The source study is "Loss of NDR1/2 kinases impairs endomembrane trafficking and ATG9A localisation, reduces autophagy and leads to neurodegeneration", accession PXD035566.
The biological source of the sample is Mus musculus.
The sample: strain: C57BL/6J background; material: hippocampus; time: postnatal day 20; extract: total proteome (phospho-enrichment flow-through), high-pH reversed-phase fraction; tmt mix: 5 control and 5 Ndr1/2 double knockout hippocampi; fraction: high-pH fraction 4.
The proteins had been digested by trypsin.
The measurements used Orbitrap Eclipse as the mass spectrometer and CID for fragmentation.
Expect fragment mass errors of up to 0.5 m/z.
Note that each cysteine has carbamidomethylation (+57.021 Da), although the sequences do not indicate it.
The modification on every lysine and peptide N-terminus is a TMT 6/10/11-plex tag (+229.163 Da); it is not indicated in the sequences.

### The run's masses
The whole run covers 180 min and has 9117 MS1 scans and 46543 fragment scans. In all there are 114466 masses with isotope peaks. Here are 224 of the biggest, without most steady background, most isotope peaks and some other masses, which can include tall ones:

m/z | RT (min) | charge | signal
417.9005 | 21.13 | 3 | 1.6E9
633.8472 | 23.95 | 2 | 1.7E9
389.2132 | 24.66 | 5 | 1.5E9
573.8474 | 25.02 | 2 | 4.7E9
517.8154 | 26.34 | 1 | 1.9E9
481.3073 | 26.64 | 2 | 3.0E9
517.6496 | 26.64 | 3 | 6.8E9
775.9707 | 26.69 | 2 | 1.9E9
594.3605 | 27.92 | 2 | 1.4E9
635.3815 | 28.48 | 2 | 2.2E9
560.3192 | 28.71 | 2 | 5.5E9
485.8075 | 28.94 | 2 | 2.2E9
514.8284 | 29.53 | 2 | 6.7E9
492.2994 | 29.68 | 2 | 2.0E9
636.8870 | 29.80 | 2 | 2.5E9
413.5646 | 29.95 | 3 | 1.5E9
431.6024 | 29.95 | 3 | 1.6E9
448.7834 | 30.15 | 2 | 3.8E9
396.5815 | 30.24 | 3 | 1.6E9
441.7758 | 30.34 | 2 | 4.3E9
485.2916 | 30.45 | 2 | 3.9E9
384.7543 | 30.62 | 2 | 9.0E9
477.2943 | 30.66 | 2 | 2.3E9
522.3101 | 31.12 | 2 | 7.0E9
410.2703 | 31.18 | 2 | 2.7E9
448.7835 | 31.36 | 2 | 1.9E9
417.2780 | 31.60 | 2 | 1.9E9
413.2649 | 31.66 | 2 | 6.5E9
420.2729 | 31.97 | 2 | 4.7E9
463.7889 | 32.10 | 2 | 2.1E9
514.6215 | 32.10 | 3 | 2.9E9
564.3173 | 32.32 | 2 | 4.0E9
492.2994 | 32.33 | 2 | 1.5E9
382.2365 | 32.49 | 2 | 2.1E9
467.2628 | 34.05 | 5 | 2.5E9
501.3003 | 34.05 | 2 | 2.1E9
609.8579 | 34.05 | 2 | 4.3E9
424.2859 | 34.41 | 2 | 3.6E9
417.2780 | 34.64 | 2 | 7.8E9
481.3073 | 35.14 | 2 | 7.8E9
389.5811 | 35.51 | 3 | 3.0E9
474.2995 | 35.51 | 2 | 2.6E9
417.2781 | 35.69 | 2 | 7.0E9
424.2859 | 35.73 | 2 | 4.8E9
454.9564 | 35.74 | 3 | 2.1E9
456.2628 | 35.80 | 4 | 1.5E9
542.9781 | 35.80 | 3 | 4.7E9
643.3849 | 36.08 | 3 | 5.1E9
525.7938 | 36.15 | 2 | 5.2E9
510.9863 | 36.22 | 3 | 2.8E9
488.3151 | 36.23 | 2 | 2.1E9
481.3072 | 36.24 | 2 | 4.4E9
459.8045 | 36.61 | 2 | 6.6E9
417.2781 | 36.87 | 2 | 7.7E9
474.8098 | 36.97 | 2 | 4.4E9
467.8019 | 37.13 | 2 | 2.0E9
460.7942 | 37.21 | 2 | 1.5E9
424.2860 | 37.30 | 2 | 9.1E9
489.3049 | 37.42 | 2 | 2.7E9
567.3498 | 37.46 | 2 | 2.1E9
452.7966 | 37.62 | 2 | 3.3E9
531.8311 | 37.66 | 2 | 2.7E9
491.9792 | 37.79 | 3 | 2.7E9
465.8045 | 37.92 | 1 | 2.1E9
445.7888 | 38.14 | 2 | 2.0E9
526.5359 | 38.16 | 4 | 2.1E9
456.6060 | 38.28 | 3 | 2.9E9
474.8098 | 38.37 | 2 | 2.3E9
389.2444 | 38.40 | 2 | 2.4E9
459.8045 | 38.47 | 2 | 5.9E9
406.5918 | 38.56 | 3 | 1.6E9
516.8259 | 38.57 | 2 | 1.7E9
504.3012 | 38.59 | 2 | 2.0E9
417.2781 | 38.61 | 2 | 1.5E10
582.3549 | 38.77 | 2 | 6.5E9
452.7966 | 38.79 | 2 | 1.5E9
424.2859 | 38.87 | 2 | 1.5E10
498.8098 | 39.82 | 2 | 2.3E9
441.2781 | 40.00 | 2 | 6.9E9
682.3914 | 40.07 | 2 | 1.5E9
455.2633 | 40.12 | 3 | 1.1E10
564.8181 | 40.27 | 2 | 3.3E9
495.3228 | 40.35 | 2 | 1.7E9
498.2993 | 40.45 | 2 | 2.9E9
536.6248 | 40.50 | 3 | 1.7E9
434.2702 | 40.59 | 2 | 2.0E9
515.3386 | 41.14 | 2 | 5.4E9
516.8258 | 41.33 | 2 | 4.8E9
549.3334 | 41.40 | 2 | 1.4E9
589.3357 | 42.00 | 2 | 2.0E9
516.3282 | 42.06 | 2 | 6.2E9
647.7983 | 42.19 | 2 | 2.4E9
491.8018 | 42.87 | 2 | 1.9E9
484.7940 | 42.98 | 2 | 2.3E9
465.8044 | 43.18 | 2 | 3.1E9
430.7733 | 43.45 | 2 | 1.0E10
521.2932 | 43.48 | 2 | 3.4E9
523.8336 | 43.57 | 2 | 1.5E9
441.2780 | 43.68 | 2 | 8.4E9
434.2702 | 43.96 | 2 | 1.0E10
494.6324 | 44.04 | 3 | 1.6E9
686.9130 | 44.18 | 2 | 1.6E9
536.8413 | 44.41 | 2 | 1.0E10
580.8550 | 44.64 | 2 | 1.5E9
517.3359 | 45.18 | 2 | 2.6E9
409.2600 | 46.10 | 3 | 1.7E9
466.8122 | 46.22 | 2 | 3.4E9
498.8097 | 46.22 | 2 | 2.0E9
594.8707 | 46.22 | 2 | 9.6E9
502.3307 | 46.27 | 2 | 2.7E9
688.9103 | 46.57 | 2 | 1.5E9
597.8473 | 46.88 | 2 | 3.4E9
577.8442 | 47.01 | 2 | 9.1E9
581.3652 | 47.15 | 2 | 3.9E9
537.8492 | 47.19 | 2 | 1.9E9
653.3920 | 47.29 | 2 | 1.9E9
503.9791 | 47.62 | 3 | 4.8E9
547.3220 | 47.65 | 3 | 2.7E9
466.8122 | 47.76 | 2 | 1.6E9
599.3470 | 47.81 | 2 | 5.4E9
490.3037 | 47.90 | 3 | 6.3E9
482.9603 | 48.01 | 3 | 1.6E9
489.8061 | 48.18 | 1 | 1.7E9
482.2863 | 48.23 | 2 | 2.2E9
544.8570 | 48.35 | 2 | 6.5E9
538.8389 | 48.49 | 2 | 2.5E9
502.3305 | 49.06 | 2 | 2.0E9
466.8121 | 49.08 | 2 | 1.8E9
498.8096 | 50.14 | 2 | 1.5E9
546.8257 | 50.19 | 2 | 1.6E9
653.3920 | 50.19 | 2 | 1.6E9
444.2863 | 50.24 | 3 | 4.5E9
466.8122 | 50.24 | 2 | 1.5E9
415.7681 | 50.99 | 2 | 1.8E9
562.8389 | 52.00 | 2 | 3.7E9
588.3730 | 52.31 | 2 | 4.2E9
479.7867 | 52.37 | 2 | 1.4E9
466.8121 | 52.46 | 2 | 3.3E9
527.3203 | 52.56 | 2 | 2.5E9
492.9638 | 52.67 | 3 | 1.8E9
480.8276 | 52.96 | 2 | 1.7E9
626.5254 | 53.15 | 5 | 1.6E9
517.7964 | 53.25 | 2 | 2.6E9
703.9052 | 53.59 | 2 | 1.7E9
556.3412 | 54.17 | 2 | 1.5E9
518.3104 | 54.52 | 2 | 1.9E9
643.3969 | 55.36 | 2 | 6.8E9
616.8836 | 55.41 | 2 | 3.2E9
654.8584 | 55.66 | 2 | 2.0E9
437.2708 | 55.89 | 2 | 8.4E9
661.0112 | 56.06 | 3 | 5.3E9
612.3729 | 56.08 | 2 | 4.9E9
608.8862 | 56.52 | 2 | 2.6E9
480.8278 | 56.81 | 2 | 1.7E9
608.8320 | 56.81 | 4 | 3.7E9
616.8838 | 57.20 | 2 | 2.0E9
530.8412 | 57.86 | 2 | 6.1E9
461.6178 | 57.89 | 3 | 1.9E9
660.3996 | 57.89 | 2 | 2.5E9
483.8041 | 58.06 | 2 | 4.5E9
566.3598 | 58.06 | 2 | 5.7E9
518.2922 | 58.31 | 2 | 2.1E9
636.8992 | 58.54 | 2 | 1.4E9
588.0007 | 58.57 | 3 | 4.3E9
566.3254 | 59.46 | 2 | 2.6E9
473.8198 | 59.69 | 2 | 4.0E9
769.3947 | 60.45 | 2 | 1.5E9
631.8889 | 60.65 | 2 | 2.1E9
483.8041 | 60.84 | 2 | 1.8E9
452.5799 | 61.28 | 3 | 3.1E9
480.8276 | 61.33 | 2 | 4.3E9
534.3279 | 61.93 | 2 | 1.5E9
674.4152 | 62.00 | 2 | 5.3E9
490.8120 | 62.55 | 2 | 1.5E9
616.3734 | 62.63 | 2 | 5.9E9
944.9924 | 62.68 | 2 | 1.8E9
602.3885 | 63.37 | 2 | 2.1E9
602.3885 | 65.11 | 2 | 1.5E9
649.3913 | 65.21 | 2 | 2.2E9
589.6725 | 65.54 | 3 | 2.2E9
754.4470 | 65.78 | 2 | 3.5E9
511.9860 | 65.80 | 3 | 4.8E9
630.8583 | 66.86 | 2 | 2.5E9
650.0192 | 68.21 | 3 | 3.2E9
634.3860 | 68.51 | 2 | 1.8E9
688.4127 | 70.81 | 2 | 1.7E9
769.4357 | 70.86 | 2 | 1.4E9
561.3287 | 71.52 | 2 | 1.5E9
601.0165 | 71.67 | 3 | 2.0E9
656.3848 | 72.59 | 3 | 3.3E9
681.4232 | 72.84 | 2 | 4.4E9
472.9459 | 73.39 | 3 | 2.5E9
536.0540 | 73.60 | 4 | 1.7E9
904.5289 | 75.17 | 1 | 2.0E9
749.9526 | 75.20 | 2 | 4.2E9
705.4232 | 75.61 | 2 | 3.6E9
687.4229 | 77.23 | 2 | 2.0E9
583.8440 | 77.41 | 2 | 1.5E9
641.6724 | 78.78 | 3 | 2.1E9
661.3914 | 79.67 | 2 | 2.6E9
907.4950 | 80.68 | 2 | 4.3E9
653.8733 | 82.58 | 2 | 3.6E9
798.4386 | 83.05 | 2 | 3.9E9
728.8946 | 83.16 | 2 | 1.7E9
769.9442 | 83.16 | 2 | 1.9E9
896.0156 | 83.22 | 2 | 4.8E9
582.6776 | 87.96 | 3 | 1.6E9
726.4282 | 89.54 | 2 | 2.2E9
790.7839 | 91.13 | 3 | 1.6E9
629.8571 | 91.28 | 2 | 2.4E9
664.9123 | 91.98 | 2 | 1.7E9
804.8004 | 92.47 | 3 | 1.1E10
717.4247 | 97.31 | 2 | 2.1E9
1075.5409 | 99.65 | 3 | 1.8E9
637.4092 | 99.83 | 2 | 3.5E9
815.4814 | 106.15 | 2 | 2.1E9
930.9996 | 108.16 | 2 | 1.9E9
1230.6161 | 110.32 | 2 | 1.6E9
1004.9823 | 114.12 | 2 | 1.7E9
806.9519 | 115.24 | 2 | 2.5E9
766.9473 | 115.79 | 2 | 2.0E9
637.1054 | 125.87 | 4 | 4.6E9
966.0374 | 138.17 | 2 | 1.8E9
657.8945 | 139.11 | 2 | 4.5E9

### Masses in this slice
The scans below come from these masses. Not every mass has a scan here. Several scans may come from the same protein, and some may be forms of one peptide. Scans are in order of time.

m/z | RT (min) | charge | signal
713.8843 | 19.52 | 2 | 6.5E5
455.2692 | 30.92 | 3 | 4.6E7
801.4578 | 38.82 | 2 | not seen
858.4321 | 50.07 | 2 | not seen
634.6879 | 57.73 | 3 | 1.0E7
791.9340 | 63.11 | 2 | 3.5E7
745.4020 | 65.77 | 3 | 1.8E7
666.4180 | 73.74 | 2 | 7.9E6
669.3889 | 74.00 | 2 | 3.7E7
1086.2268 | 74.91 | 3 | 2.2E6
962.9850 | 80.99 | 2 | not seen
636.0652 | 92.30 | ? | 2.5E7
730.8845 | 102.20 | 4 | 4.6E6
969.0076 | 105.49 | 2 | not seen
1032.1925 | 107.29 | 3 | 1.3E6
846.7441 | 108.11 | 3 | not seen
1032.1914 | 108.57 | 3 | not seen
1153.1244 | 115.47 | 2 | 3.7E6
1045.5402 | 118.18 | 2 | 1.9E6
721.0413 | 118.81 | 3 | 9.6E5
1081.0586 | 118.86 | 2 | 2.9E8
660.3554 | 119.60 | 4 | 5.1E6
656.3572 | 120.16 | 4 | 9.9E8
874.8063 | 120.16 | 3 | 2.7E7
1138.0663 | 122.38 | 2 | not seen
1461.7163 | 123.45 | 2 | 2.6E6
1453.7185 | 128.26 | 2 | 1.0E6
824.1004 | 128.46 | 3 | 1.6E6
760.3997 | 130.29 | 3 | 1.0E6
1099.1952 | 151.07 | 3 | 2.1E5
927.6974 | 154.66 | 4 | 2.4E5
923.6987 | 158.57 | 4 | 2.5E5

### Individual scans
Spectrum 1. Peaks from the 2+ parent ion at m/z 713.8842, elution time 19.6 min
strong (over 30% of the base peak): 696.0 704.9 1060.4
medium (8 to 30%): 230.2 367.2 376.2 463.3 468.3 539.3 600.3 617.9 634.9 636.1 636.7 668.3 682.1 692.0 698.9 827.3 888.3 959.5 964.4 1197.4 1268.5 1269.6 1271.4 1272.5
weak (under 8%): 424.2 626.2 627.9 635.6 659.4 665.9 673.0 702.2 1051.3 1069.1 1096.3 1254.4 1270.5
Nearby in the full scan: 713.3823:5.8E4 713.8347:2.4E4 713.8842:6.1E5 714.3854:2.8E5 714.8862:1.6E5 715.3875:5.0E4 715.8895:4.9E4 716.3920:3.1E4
Peak identities: 376.2 y1, 463.3 y2, 600.3 y3, 959.5 y6, 1060.4 y7, 367.2 b1, 468.3 b2, 539.3 b3, 827.3 b5, 964.4 b6, 704.9 p-H2O++
Likeliest peptide: HTACQHSK, 99%

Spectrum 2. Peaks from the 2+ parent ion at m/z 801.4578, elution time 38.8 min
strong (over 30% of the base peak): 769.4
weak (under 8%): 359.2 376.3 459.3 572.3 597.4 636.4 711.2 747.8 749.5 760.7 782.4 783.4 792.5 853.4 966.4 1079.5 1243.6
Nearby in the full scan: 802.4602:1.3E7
Peak identities: 376.3 y1, 636.4 y3, 749.5 y4, 782.4 b5, 853.4 b6, 966.4 b7, 1079.5 b8, 792.5 p-H2O++
Likeliest peptide: ETHNAAIIM(ox)K, 90%

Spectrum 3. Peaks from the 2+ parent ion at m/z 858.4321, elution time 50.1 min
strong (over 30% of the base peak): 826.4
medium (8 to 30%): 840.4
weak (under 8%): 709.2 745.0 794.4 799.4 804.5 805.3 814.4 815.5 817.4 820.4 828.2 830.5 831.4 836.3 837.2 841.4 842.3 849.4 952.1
Peak identities: 840.4 y8-H2O or b8-H2O, 849.4 p-H2O++
Likeliest peptide: AGAGSATLSM(diox)AYAGAR, 35%

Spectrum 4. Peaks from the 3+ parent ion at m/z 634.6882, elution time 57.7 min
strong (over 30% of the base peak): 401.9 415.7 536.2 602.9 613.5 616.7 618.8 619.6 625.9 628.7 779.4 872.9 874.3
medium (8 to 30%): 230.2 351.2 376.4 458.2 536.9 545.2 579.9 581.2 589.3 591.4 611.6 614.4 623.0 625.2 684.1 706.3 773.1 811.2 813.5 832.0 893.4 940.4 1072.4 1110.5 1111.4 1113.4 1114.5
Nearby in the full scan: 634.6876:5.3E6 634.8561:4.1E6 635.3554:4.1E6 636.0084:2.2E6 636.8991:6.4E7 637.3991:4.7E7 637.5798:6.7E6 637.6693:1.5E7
Peak identities: 376.4 y1, 536.2 y2, 706.3 y4, 1072.4 y8, 536.9 y8++, 779.4 y12++, 545.2 b3, 351.2 b4++, 415.7 b5++, 684.1 b11++, 813.5 b5-NH3, 628.7 p-H2O+++
Likeliest peptide: DSLREPPATGLCK, 99%

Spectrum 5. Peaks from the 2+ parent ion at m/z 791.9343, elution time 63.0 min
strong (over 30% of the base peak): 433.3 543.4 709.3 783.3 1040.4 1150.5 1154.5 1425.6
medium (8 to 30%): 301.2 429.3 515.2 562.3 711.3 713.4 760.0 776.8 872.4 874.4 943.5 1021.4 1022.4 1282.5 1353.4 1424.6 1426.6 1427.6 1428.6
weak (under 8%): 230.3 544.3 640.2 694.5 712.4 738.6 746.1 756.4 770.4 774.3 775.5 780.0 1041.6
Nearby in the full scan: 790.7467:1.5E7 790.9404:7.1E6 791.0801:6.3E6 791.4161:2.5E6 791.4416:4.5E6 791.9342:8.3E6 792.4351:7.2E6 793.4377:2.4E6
Peak identities: 433.3 y2, 562.3 y3, 709.3 y4, 872.4 y5, 943.5 y6, 1040.4 y7, 1154.5 y8, 1282.5 y9, 301.2 b1, 429.3 b2, 543.4 b3, 640.2 b4, 711.3 b5, 874.4 b6, 1021.4 b7, 1150.5 b8, 1022.4 y7-H2O, 515.2 a3, 783.3 p-H2O++, 712.4 b5 isotope, 1041.6 y7 isotope
Likeliest peptide: AQNPAYFEGK, 99%

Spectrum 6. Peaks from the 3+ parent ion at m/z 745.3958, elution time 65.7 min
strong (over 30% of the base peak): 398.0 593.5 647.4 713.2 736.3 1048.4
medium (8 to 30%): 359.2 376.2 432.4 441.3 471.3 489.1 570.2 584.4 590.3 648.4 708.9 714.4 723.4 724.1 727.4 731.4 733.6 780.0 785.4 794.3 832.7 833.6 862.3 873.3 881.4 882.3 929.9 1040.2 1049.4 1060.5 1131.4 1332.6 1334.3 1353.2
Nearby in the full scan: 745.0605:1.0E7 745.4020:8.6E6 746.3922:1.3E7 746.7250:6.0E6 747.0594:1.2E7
Peak identities: 376.2 y1, 489.1 y2, 590.3 y3, 647.4 y4, 881.4 y6, 441.3 y6++, 593.5 y9++, 832.7 y13++, 882.3 y14++, 570.2 b3, 862.3 b5, 1048.4 b7, 794.3 b12++, 584.4 y9-H2O++, 471.3 b2 or y2-H2O, 648.4 y4 isotope, 1049.4 b7 isotope
Likeliest peptide: QLVYEADGCSPHGTLK with an M+1 precursor, 99%

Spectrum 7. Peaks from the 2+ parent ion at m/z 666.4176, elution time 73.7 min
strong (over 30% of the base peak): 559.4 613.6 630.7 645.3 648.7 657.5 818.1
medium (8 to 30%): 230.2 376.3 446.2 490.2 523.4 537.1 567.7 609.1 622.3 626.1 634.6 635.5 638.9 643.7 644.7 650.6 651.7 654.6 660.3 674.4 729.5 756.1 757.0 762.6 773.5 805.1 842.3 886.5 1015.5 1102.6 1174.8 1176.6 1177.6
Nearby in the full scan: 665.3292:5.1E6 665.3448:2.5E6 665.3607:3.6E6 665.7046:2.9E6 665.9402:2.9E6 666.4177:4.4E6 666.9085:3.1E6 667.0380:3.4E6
Peak identities: 376.3 y1, 490.2 y2, 674.4 y4, 773.5 y5, 886.5 y6, 1015.5 y7, 446.2 b2, 559.4 b3, 729.5 b5, 657.5 p-H2O++
Likeliest peptide: SEIVALNK, 99%

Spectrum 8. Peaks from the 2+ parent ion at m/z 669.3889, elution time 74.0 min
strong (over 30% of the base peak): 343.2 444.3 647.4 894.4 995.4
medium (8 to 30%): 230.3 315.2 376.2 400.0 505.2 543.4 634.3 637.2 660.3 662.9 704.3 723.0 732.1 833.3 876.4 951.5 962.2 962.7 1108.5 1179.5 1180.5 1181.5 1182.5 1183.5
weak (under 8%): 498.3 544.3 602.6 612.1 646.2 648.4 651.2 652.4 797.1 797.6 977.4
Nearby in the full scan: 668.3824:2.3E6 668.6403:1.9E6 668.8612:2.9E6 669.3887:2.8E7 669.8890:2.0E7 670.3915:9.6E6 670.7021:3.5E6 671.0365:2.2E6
Peak identities: 376.2 y1, 505.2 y2, 634.3 y3, 894.4 y5, 995.4 y6, 498.3 y6++, 343.2 b1, 444.3 b2, 704.3 b4, 833.3 b5, 876.4 y5-H2O, 977.4 y6-H2O, 315.2 a1, 660.3 p-H2O++
Likeliest peptide: ITP(ox)FEEK, 65%

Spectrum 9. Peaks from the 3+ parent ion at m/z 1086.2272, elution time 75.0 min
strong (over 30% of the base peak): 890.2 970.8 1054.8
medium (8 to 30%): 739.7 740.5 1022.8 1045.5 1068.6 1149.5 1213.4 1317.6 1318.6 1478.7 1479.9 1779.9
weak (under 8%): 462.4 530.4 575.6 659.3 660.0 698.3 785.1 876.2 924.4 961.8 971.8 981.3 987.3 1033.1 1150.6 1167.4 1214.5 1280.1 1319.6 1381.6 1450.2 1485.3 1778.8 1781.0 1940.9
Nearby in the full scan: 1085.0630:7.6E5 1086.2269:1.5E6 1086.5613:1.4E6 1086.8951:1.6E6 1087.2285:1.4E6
Peak identities: 1213.4 y14, 1381.6 y16, 1478.7 y17, 739.7 y17++, 970.8 y22++, 1054.8 y24++, 1167.4 y27++, 1280.1 y29++, 530.4 b2, 698.3 b4, 924.4 b6, 981.3 b7, 1149.5 b9, 1317.6 b11, 659.3 b11++, 785.1 b14++, 1778.8 b16, 890.2 b16++, 987.3 b18++, 1022.8 b19++, 1045.5 y24-H2O++, 1150.6 b9 isotope, 1214.5 y14 isotope, 1318.6 b11 isotope, 1479.9 y17 isotope, 1779.9 b16 isotope
Likeliest peptide: HYPAPEGPAPAPPGPLPPAPNSGTGPSGVAGGR, 90%

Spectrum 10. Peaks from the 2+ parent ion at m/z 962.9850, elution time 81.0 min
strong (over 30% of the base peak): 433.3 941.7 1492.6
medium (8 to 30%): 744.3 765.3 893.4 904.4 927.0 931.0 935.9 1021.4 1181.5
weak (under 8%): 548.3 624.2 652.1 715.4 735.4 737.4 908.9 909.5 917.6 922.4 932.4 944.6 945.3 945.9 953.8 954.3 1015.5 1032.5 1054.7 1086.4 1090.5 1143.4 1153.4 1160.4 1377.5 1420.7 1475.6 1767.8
Peak identities: 433.3 y2, 548.3 y3, 744.3 y5, 904.4 y6, 1032.5 y7, 1160.4 y8, 1420.7 y10, 652.1 b3, 765.3 b4, 893.4 b5, 1021.4 b6, 1181.5 b7, 1377.5 b9, 1492.6 b10, 1015.5 y7-NH3, 1475.6 b10-NH3, 624.2 a3, 737.4 a4, 1153.4 a7
Likeliest peptide: DCFLQQCPVDGK, 99%

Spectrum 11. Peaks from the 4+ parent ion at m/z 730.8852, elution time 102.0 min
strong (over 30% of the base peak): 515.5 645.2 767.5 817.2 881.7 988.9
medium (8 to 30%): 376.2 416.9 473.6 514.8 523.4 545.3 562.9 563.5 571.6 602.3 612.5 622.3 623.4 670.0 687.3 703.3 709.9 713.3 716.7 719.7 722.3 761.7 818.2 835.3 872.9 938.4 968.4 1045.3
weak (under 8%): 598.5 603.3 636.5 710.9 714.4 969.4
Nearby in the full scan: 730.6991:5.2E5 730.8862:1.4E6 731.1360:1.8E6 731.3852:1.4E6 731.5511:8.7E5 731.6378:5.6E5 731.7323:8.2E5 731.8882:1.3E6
Peak identities: 817.2 y15++, 881.7 y16++, 938.4 y17++, 988.9 y18++, 1045.3 y19++, 767.5 y21+++, 622.3 b4, 416.9 b6++, 473.6 b7++, 645.2 b10++, 719.7 y13++ or b5, 623.4 b4 isotope
Likeliest peptide: AAHLPLLTIEPPSDSSVDLSDRSDR, 90%

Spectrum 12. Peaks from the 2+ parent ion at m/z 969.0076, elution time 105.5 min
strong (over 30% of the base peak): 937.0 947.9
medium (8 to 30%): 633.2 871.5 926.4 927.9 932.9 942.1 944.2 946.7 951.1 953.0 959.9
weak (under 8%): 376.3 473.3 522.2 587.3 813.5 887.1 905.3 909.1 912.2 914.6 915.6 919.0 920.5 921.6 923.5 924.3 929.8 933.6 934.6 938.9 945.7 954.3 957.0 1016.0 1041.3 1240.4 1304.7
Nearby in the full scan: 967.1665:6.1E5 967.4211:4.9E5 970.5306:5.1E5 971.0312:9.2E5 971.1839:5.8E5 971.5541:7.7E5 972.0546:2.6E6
Peak identities: 376.3 y1, 473.3 y2, 633.2 y3, 587.3 b3, 813.5 b5, 1304.7 b9, 923.5 b6-H2O, 959.9 p-H2O++
Likeliest peptide: LEDIIQM(ox)TDCPK, 90%

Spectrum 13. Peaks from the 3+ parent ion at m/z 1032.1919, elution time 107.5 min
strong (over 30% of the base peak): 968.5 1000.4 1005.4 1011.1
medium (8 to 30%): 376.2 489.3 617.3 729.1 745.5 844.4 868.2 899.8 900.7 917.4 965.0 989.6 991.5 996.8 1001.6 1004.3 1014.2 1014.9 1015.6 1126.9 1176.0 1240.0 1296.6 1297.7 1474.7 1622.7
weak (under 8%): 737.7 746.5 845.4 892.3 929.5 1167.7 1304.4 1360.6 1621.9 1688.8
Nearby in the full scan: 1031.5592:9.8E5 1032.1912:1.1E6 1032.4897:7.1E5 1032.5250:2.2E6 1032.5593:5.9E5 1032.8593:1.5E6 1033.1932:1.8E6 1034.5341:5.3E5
Peak identities: 376.2 y1, 489.3 y2, 617.3 y3, 745.5 y4, 844.4 y5, 1167.7 y7, 1296.6 y8, 1621.9 y11, 917.4 b6, 737.7 b10++, 899.8 b13++, 965.0 b14++, 1176.0 b17++, 1240.0 b18++, 1360.6 b20++, 746.5 y4 isotope, 1297.7 y8 isotope
Likeliest peptide: RGFEVVYM(diox)TEPIDEYCVQQLK, 85%

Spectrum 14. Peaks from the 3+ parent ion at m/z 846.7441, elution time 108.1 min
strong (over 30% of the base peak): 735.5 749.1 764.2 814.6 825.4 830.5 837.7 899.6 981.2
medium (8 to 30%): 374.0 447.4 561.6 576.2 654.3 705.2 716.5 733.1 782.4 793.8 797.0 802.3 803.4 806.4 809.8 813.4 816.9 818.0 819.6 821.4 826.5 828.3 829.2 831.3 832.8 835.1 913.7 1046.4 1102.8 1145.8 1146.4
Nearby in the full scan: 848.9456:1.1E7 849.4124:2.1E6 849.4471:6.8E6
Peak identities: none
Likeliest peptide: no peptide assigned

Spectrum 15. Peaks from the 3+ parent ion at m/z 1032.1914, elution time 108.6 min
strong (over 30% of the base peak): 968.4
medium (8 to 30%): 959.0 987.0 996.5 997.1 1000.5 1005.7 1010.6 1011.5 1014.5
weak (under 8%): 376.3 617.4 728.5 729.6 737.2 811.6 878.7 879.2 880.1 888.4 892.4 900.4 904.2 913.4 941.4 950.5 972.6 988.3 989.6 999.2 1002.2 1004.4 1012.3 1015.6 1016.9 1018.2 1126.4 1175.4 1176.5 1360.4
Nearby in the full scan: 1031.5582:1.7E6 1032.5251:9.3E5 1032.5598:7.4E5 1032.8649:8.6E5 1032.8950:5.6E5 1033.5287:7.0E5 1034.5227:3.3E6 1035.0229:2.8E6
Peak identities: 376.3 y1, 617.4 y3, 811.6 y11++, 1360.4 b20++
Likeliest peptide: RGFEVVYM(diox)TEPIDEYCVQQLK, 35%

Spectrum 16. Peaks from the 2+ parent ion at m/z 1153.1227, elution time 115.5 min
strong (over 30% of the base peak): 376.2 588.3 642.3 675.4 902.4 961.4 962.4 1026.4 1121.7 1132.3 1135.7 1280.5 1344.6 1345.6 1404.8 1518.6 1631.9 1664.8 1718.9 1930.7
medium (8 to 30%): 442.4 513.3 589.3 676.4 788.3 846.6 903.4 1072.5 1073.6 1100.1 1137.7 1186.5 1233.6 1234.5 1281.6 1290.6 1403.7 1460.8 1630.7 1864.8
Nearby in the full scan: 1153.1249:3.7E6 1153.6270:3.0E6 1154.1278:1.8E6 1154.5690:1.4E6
Peak identities: 376.2 y1, 588.3 y3, 675.4 y4, 788.3 y5, 902.4 y6, 1072.5 y8, 1186.5 y9, 1344.6 y11, 442.4 b2, 513.3 b3, 642.3 b4, 961.4 b7, 1233.6 b10, 1290.6 b11, 1403.7 b12, 1630.7 b14, 589.3 y3 isotope, 676.4 y4 isotope, 903.4 y6 isotope, 1073.6 y8 isotope
Likeliest peptide: LVAEGFDSANGINISPDK, 99%

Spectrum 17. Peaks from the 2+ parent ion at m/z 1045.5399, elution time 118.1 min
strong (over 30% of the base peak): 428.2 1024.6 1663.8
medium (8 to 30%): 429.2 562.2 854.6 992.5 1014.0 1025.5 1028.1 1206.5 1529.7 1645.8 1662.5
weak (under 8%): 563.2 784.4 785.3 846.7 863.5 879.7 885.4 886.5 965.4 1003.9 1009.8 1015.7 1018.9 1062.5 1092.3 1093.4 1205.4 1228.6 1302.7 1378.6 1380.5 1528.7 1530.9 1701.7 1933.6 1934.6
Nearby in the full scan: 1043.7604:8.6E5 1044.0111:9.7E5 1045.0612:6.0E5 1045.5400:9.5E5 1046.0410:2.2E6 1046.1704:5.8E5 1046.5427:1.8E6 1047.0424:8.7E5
Peak identities: 428.2 y4, 784.4 y8, 885.4 y9, 1528.7 y15, 562.2 b3, 863.5 b6, 1092.3 b8, 1205.4 b9, 1662.5 b14, 1529.7 b13-H2O, 1645.8 b14-NH3, 563.2 b3 isotope, 1530.9 b13-H2O isotope
Likeliest peptide: CGDSTLTQITAGLDPVGR, 90%

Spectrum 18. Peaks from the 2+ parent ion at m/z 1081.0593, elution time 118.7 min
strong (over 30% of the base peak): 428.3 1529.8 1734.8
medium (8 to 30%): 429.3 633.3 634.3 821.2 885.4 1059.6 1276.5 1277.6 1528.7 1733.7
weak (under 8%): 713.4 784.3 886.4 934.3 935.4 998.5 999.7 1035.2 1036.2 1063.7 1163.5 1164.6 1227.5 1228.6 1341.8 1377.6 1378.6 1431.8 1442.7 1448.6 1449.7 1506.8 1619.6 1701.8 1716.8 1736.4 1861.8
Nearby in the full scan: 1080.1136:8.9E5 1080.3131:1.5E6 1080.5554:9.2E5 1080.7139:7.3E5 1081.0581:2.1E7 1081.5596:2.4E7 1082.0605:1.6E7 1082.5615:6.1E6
Relative to scan 17, this peptide measures about 71.04 Da heavier. The peaks in common include scan 17's y4, y8, y9 and y15. Moved by the same mass: scan 17's b3 to 633.3 (b4 here), b6 to 934.3 (b7 here), b8 to 1163.5 (b9 here), b9 to 1276.5 (b10 here), b14 to 1733.7 (b15 here).
Peak identities: 428.3 y4, 713.4 y7, 784.3 y8, 885.4 y9, 998.5 y10, 1227.5 y12, 1528.7 y15, 633.3 b4, 821.2 b6, 934.3 b7, 1163.5 b9, 1276.5 b10, 1377.6 b11, 1448.6 b12, 1733.7 b15, 1716.8 b15-NH3, 429.3 y4 isotope, 634.3 b4 isotope, 935.4 b7 isotope
Likeliest peptide: ACGDSTLTQITAGLDPVGR, 99%

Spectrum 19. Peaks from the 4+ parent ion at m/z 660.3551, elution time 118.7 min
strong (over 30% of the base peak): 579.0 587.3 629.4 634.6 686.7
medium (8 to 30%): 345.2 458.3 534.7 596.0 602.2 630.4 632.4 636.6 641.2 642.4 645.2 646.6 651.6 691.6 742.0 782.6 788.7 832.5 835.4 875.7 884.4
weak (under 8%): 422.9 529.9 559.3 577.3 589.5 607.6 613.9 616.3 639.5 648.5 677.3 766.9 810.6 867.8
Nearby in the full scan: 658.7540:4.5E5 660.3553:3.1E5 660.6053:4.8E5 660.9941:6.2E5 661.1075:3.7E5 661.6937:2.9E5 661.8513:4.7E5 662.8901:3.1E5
Peak identities: 691.6 y13++, 742.0 y14++, 810.6 y15++, 602.2 y17+++, 835.4 b5, 579.0 b8++, 629.4 b9++, 788.7 b20+++, 634.6 y12++ or y18-H2O+++
Likeliest peptide: LTLYDIAHTP(ox)GVAADLSHIETR, 20%; LTLYDIAHTPGVAADLSH(ox)IETR, 10%
Positional isomers that this scan does not fully resolve.

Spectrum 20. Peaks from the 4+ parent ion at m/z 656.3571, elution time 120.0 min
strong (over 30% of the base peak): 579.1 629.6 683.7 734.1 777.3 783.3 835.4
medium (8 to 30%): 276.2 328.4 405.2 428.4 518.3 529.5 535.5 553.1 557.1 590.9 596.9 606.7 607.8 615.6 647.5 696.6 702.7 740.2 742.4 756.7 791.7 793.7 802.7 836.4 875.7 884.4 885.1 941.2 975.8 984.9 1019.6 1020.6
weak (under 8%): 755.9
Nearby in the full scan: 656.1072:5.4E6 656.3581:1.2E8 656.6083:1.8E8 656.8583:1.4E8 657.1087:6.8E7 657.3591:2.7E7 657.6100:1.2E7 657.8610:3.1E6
Peak identities: 276.2 y2, 405.2 y3, 518.3 y4, 328.4 y5++, 742.4 y6, 428.4 y7++, 606.7 y11++, 683.7 y13++, 734.1 y14++, 802.7 y15++, 535.5 y15+++, 596.9 y17+++, 835.4 b5, 1019.6 b7, 579.1 b8++, 629.6 b9++, 755.9 b12++, 791.7 b13++, 884.4 b15++, 941.2 b16++, 702.7 b18+++, 740.2 b19+++, 783.3 b20+++, 836.4 b5 isotope, 1020.6 b7 isotope
Likeliest peptide: LTLYDIAHTPGVAADLSHIETR, 99%

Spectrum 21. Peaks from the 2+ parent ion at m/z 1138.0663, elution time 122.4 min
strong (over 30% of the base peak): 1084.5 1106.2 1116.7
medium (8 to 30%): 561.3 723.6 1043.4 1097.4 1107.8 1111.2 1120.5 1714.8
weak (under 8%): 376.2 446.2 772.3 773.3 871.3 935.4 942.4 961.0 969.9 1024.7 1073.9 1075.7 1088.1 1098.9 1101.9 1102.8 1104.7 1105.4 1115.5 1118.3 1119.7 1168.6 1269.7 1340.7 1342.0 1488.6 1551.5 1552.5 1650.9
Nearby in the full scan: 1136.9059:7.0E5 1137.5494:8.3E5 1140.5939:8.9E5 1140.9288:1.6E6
Peak identities: 376.2 y1, 723.6 y4, 1024.7 y6, 1168.6 y8, 1269.7 y9, 1340.7 y10, 1714.8 y14, 446.2 b2, 561.3 b3, 935.4 b7, 1107.8 b9, 1552.5 b13
Likeliest peptide: TDDGM(ox)AVATGSWDSFLK, 99%

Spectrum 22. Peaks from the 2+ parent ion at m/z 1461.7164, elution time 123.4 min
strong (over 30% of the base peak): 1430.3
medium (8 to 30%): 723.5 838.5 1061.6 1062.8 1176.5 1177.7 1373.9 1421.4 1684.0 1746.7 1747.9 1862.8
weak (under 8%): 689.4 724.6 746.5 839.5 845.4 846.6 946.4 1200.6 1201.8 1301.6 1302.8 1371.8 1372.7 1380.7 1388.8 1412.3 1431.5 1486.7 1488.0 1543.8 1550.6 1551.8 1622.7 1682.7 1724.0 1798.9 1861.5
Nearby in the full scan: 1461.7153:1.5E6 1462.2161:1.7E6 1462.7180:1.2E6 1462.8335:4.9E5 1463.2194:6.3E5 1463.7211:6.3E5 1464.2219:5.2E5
Peak identities: 723.5 y4, 838.5 y5, 1200.6 y8, 1301.6 y9, 1372.7 y10, 1746.7 y14, 689.4 b4, 746.5 b5, 845.4 b6, 946.4 b7, 1061.6 b8, 1176.5 b9, 1380.7 b11, 1550.6 b13, 724.6 y4 isotope, 839.5 y5 isotope, 846.6 b6 isotope, 1062.8 b8 isotope, 1177.7 b9 isotope, 1201.8 y8 isotope
Likeliest peptide: VSCLGVTDDGM(ox)AVATGSW(diox)DSFLK, 85%

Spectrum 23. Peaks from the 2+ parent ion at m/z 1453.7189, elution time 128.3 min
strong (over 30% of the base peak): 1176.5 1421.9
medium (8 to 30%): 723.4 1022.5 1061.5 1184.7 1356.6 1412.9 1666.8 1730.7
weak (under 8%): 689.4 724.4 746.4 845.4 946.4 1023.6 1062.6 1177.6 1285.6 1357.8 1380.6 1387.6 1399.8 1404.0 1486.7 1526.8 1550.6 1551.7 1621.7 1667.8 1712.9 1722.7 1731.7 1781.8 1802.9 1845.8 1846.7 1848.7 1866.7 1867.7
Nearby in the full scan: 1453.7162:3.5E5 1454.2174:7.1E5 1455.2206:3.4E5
Against scan 22, this peptide measures about 15.99 Da lighter. Shared peaks include scan 22's b5, b6, b7, b8, b9, b11, b13 and y4. Shifted by that mass: that scan's y8 to 1184.7, y9 to 1285.6, y10 to 1356.6, y14 to 1730.7.
Peak identities: 723.4 y4, 1184.7 y8, 1285.6 y9, 1356.6 y10, 1526.8 y12, 1730.7 y14, 1845.8 y15, 689.4 b4, 746.4 b5, 845.4 b6, 946.4 b7, 1061.5 b8, 1176.5 b9, 1380.6 b11, 1550.6 b13, 1621.7 b14, 1722.7 b15, 1866.7 b17, 1022.5 y6-H2O, 1712.9 y14-H2O, 1848.7 b17-H2O, 724.4 y4 isotope, 1062.6 b8 isotope, 1177.6 b9 isotope, 1357.8 y10 isotope, 1551.7 b13 isotope, 1731.7 y14 isotope, 1846.7 y15 isotope, 1867.7 b17 isotope
Likeliest peptide: VSCLGVTDDGM(ox)AVATGSW(ox)DSFLK, 70%

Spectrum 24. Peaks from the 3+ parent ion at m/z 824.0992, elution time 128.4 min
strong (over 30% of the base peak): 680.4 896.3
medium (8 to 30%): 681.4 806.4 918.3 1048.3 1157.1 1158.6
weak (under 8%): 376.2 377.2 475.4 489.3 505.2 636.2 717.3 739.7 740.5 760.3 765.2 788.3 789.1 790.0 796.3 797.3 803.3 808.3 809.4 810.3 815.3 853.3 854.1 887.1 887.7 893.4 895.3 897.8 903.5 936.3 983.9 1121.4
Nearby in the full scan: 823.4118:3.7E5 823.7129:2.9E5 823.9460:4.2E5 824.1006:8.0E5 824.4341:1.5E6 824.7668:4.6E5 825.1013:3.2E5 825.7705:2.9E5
Peak identities: 376.2 y1, 505.2 y2, 893.4 y5, 1121.4 y7, 896.3 y13++, 680.4 b4, 739.7 b11++, 853.3 b13++, 918.3 b14++, 1048.3 b16++, 681.4 b4 isotope
Likeliest peptide: FTSDLRESIAEVQEMEK, 99%

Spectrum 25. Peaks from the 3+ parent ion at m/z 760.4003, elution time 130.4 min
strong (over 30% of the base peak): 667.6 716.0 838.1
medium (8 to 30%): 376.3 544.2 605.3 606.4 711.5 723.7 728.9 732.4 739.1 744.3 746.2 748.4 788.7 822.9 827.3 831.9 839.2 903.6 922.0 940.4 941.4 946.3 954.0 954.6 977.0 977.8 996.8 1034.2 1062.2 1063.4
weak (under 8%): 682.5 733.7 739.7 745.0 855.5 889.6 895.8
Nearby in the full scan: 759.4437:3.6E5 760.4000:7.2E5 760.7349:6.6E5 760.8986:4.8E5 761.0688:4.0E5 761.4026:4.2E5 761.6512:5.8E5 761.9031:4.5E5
Peak identities: 732.4 y5, 946.3 y7, 838.1 y13++, 605.3 b3, 667.6 b9++, 903.6 b13++, 996.8 b14++, 606.4 b3 isotope
Likeliest peptide: VFEIRNTEDLTEEWLR, 90%

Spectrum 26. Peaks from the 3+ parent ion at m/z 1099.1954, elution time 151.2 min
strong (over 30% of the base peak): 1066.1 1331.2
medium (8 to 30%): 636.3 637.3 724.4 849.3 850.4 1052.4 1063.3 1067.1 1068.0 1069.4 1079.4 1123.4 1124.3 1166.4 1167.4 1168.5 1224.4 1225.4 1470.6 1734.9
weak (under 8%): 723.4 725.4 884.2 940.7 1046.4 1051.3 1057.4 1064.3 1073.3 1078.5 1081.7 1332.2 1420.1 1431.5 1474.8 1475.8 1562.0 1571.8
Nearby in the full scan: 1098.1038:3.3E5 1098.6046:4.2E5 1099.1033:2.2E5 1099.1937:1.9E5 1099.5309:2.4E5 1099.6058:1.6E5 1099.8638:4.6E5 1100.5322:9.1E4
Peak identities: 636.3 y5, 1066.1 y19++, 1123.4 y20++, 1224.4 y22++, 849.3 b6, 1051.3 b8, 1166.4 b9, 884.2 b14++, 1063.3 b18++, 637.3 y5 isotope
Likeliest peptide: QTGSMDSDDFRALLISTGYSLGDAEFNR, 90%

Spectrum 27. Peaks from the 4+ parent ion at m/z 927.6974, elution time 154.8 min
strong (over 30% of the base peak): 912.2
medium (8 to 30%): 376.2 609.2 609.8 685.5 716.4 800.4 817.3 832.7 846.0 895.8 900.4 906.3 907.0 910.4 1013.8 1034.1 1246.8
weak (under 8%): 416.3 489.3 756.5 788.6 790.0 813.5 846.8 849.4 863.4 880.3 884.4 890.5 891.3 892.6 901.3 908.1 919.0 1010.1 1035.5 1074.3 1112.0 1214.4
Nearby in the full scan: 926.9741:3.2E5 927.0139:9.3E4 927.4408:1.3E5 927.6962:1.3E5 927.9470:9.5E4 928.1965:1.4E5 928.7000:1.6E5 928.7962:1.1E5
Peak identities: 376.2 y1, 716.4 y4, 416.3 y5++, 907.0 y21+++, 890.5 b5, 609.2 b8++, 788.6 b11++, 846.0 b12++, 910.4 b13++, 813.5 y5-H2O
Likeliest peptide: QFNRDVLDCVVDEMDFSSM(ox)DLDDALRK, 60%; QFNRDVLDCVVDEM(ox)DFSSMDLDDALRK, 30%
Positional isomers that this scan does not fully resolve.

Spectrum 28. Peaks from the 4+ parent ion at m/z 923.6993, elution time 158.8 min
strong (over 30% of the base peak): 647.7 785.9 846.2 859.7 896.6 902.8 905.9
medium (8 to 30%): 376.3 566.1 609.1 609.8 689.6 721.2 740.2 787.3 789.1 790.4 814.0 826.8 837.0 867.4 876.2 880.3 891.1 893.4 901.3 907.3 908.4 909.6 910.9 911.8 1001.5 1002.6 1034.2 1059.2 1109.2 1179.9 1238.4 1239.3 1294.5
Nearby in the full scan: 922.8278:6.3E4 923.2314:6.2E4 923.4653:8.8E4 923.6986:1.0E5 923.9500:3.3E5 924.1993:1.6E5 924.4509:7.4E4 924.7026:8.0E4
Peak identities: 376.3 y1, 814.0 y12++, 1001.5 y15++, 1059.2 y16++, 1238.4 y19++, 689.6 b9++, 846.2 b12++, 910.9 b13++
Likeliest peptide: QFNRDVLDCVVDEMDFSSMDLDDALRK, 90%

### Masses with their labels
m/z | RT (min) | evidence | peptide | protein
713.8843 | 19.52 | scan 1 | HTACQHSK | Pogz
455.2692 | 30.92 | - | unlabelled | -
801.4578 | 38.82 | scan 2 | ETHNAAIIM(ox)K | Gmfb
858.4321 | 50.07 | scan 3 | AGAGSATLSM(diox)AYAGAR (only a guess) | Mdh2, if the peptide is right
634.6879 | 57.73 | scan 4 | DSLREPPATGLCK | Iqsec2
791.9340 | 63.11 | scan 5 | AQNPAYFEGK | Iqsec2
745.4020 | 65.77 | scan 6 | QLVYEADGCSPHGTLK with an M+1 precursor | Iqsec2
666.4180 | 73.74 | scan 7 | SEIVALNK | Rasgrf2
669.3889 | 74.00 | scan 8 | ITP(ox)FEEK (uncertain) | Mdh2, if the peptide is right
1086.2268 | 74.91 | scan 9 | HYPAPEGPAPAPPGPLPPAPNSGTGPSGVAGGR | Iqsec2
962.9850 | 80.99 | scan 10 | DCFLQQCPVDGK | Adgrb1
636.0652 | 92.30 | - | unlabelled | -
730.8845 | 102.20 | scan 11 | AAHLPLLTIEPPSDSSVDLSDRSDR | Iqsec2
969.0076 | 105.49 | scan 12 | LEDIIQM(ox)TDCPK | Rasgrf2
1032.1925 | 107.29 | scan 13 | RGFEVVYM(diox)TEPIDEYCVQQLK | Hsp90ab1
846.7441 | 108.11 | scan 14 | unlabelled | -
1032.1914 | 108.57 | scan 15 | RGFEVVYM(diox)TEPIDEYCVQQLK (only a guess) | Hsp90ab1, if the peptide is right
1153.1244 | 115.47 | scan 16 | LVAEGFDSANGINISPDK | Pon2
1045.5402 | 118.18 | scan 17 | CGDSTLTQITAGLDPVGR | Gnb2
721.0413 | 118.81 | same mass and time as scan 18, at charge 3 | ACGDSTLTQITAGLDPVGR | Gnb2
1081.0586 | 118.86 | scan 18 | ACGDSTLTQITAGLDPVGR | Gnb2
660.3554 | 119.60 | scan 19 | LTLYDIAHTP(ox)GVAADLSHIETR (only a guess) | Mdh2, if the peptide is right
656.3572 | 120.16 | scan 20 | LTLYDIAHTPGVAADLSHIETR | Mdh2
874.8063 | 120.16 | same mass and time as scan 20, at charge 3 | LTLYDIAHTPGVAADLSHIETR | Mdh2
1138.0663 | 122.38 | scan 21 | TDDGM(ox)AVATGSWDSFLK | Gnb2 (or a close relative)
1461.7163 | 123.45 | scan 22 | VSCLGVTDDGM(ox)AVATGSW(diox)DSFLK | Gnb2 (or a close relative)
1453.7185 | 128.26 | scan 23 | VSCLGVTDDGM(ox)AVATGSW(ox)DSFLK (uncertain) | Gnb2 (or a close relative), if the peptide is right
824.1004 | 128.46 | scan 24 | FTSDLRESIAEVQEMEK | Iqsec2
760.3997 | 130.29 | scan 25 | VFEIRNTEDLTEEWLR | Gmfb
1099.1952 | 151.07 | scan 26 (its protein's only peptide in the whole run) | QTGSMDSDDFRALLISTGYSLGDAEFNR | Actn4 (rests on one peptide)
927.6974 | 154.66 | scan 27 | QFNRDVLDCVVDEMDFSSM(ox)DLDDALRK (site uncertain) | Iqsec2
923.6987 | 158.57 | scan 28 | QFNRDVLDCVVDEMDFSSMDLDDALRK | Iqsec2

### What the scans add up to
- Scans 2 and 25: 2 peptides of Glia maturation factor beta (Gmfb, Q9CQI3). These scans cover residues 26-35 and 120-135 of its 142 residues.
- Scans 4, 5, 6, 9, 11, 24, 27 and 28: 7 peptides of IQ motif and SEC7 domain-containing protein 2 (Iqsec2, Q5DU25). These scans cover residues 390-399, 578-602, 608-623, 637-669, 709-721, 803-829 and 1062-1078 of its 1478 residues.
- Scans 7 and 12: 2 peptides of Ras-specific guanine nucleotide-releasing factor 2 (Rasgrf2, P70392). These scans cover residues 180-187 and 935-946 of its 1189 residues.
- Scans 17, 18, 21 and 22: 4 peptides of Guanine nucleotide-binding protein G(I)/G(S)/G(T) subunit beta-2 (Gnb2, P62880). These scans cover residues 24-42 and 315-337 of its 340 residues. 2 of the peptides could also come from a close relative. Scan 23 may belong here too.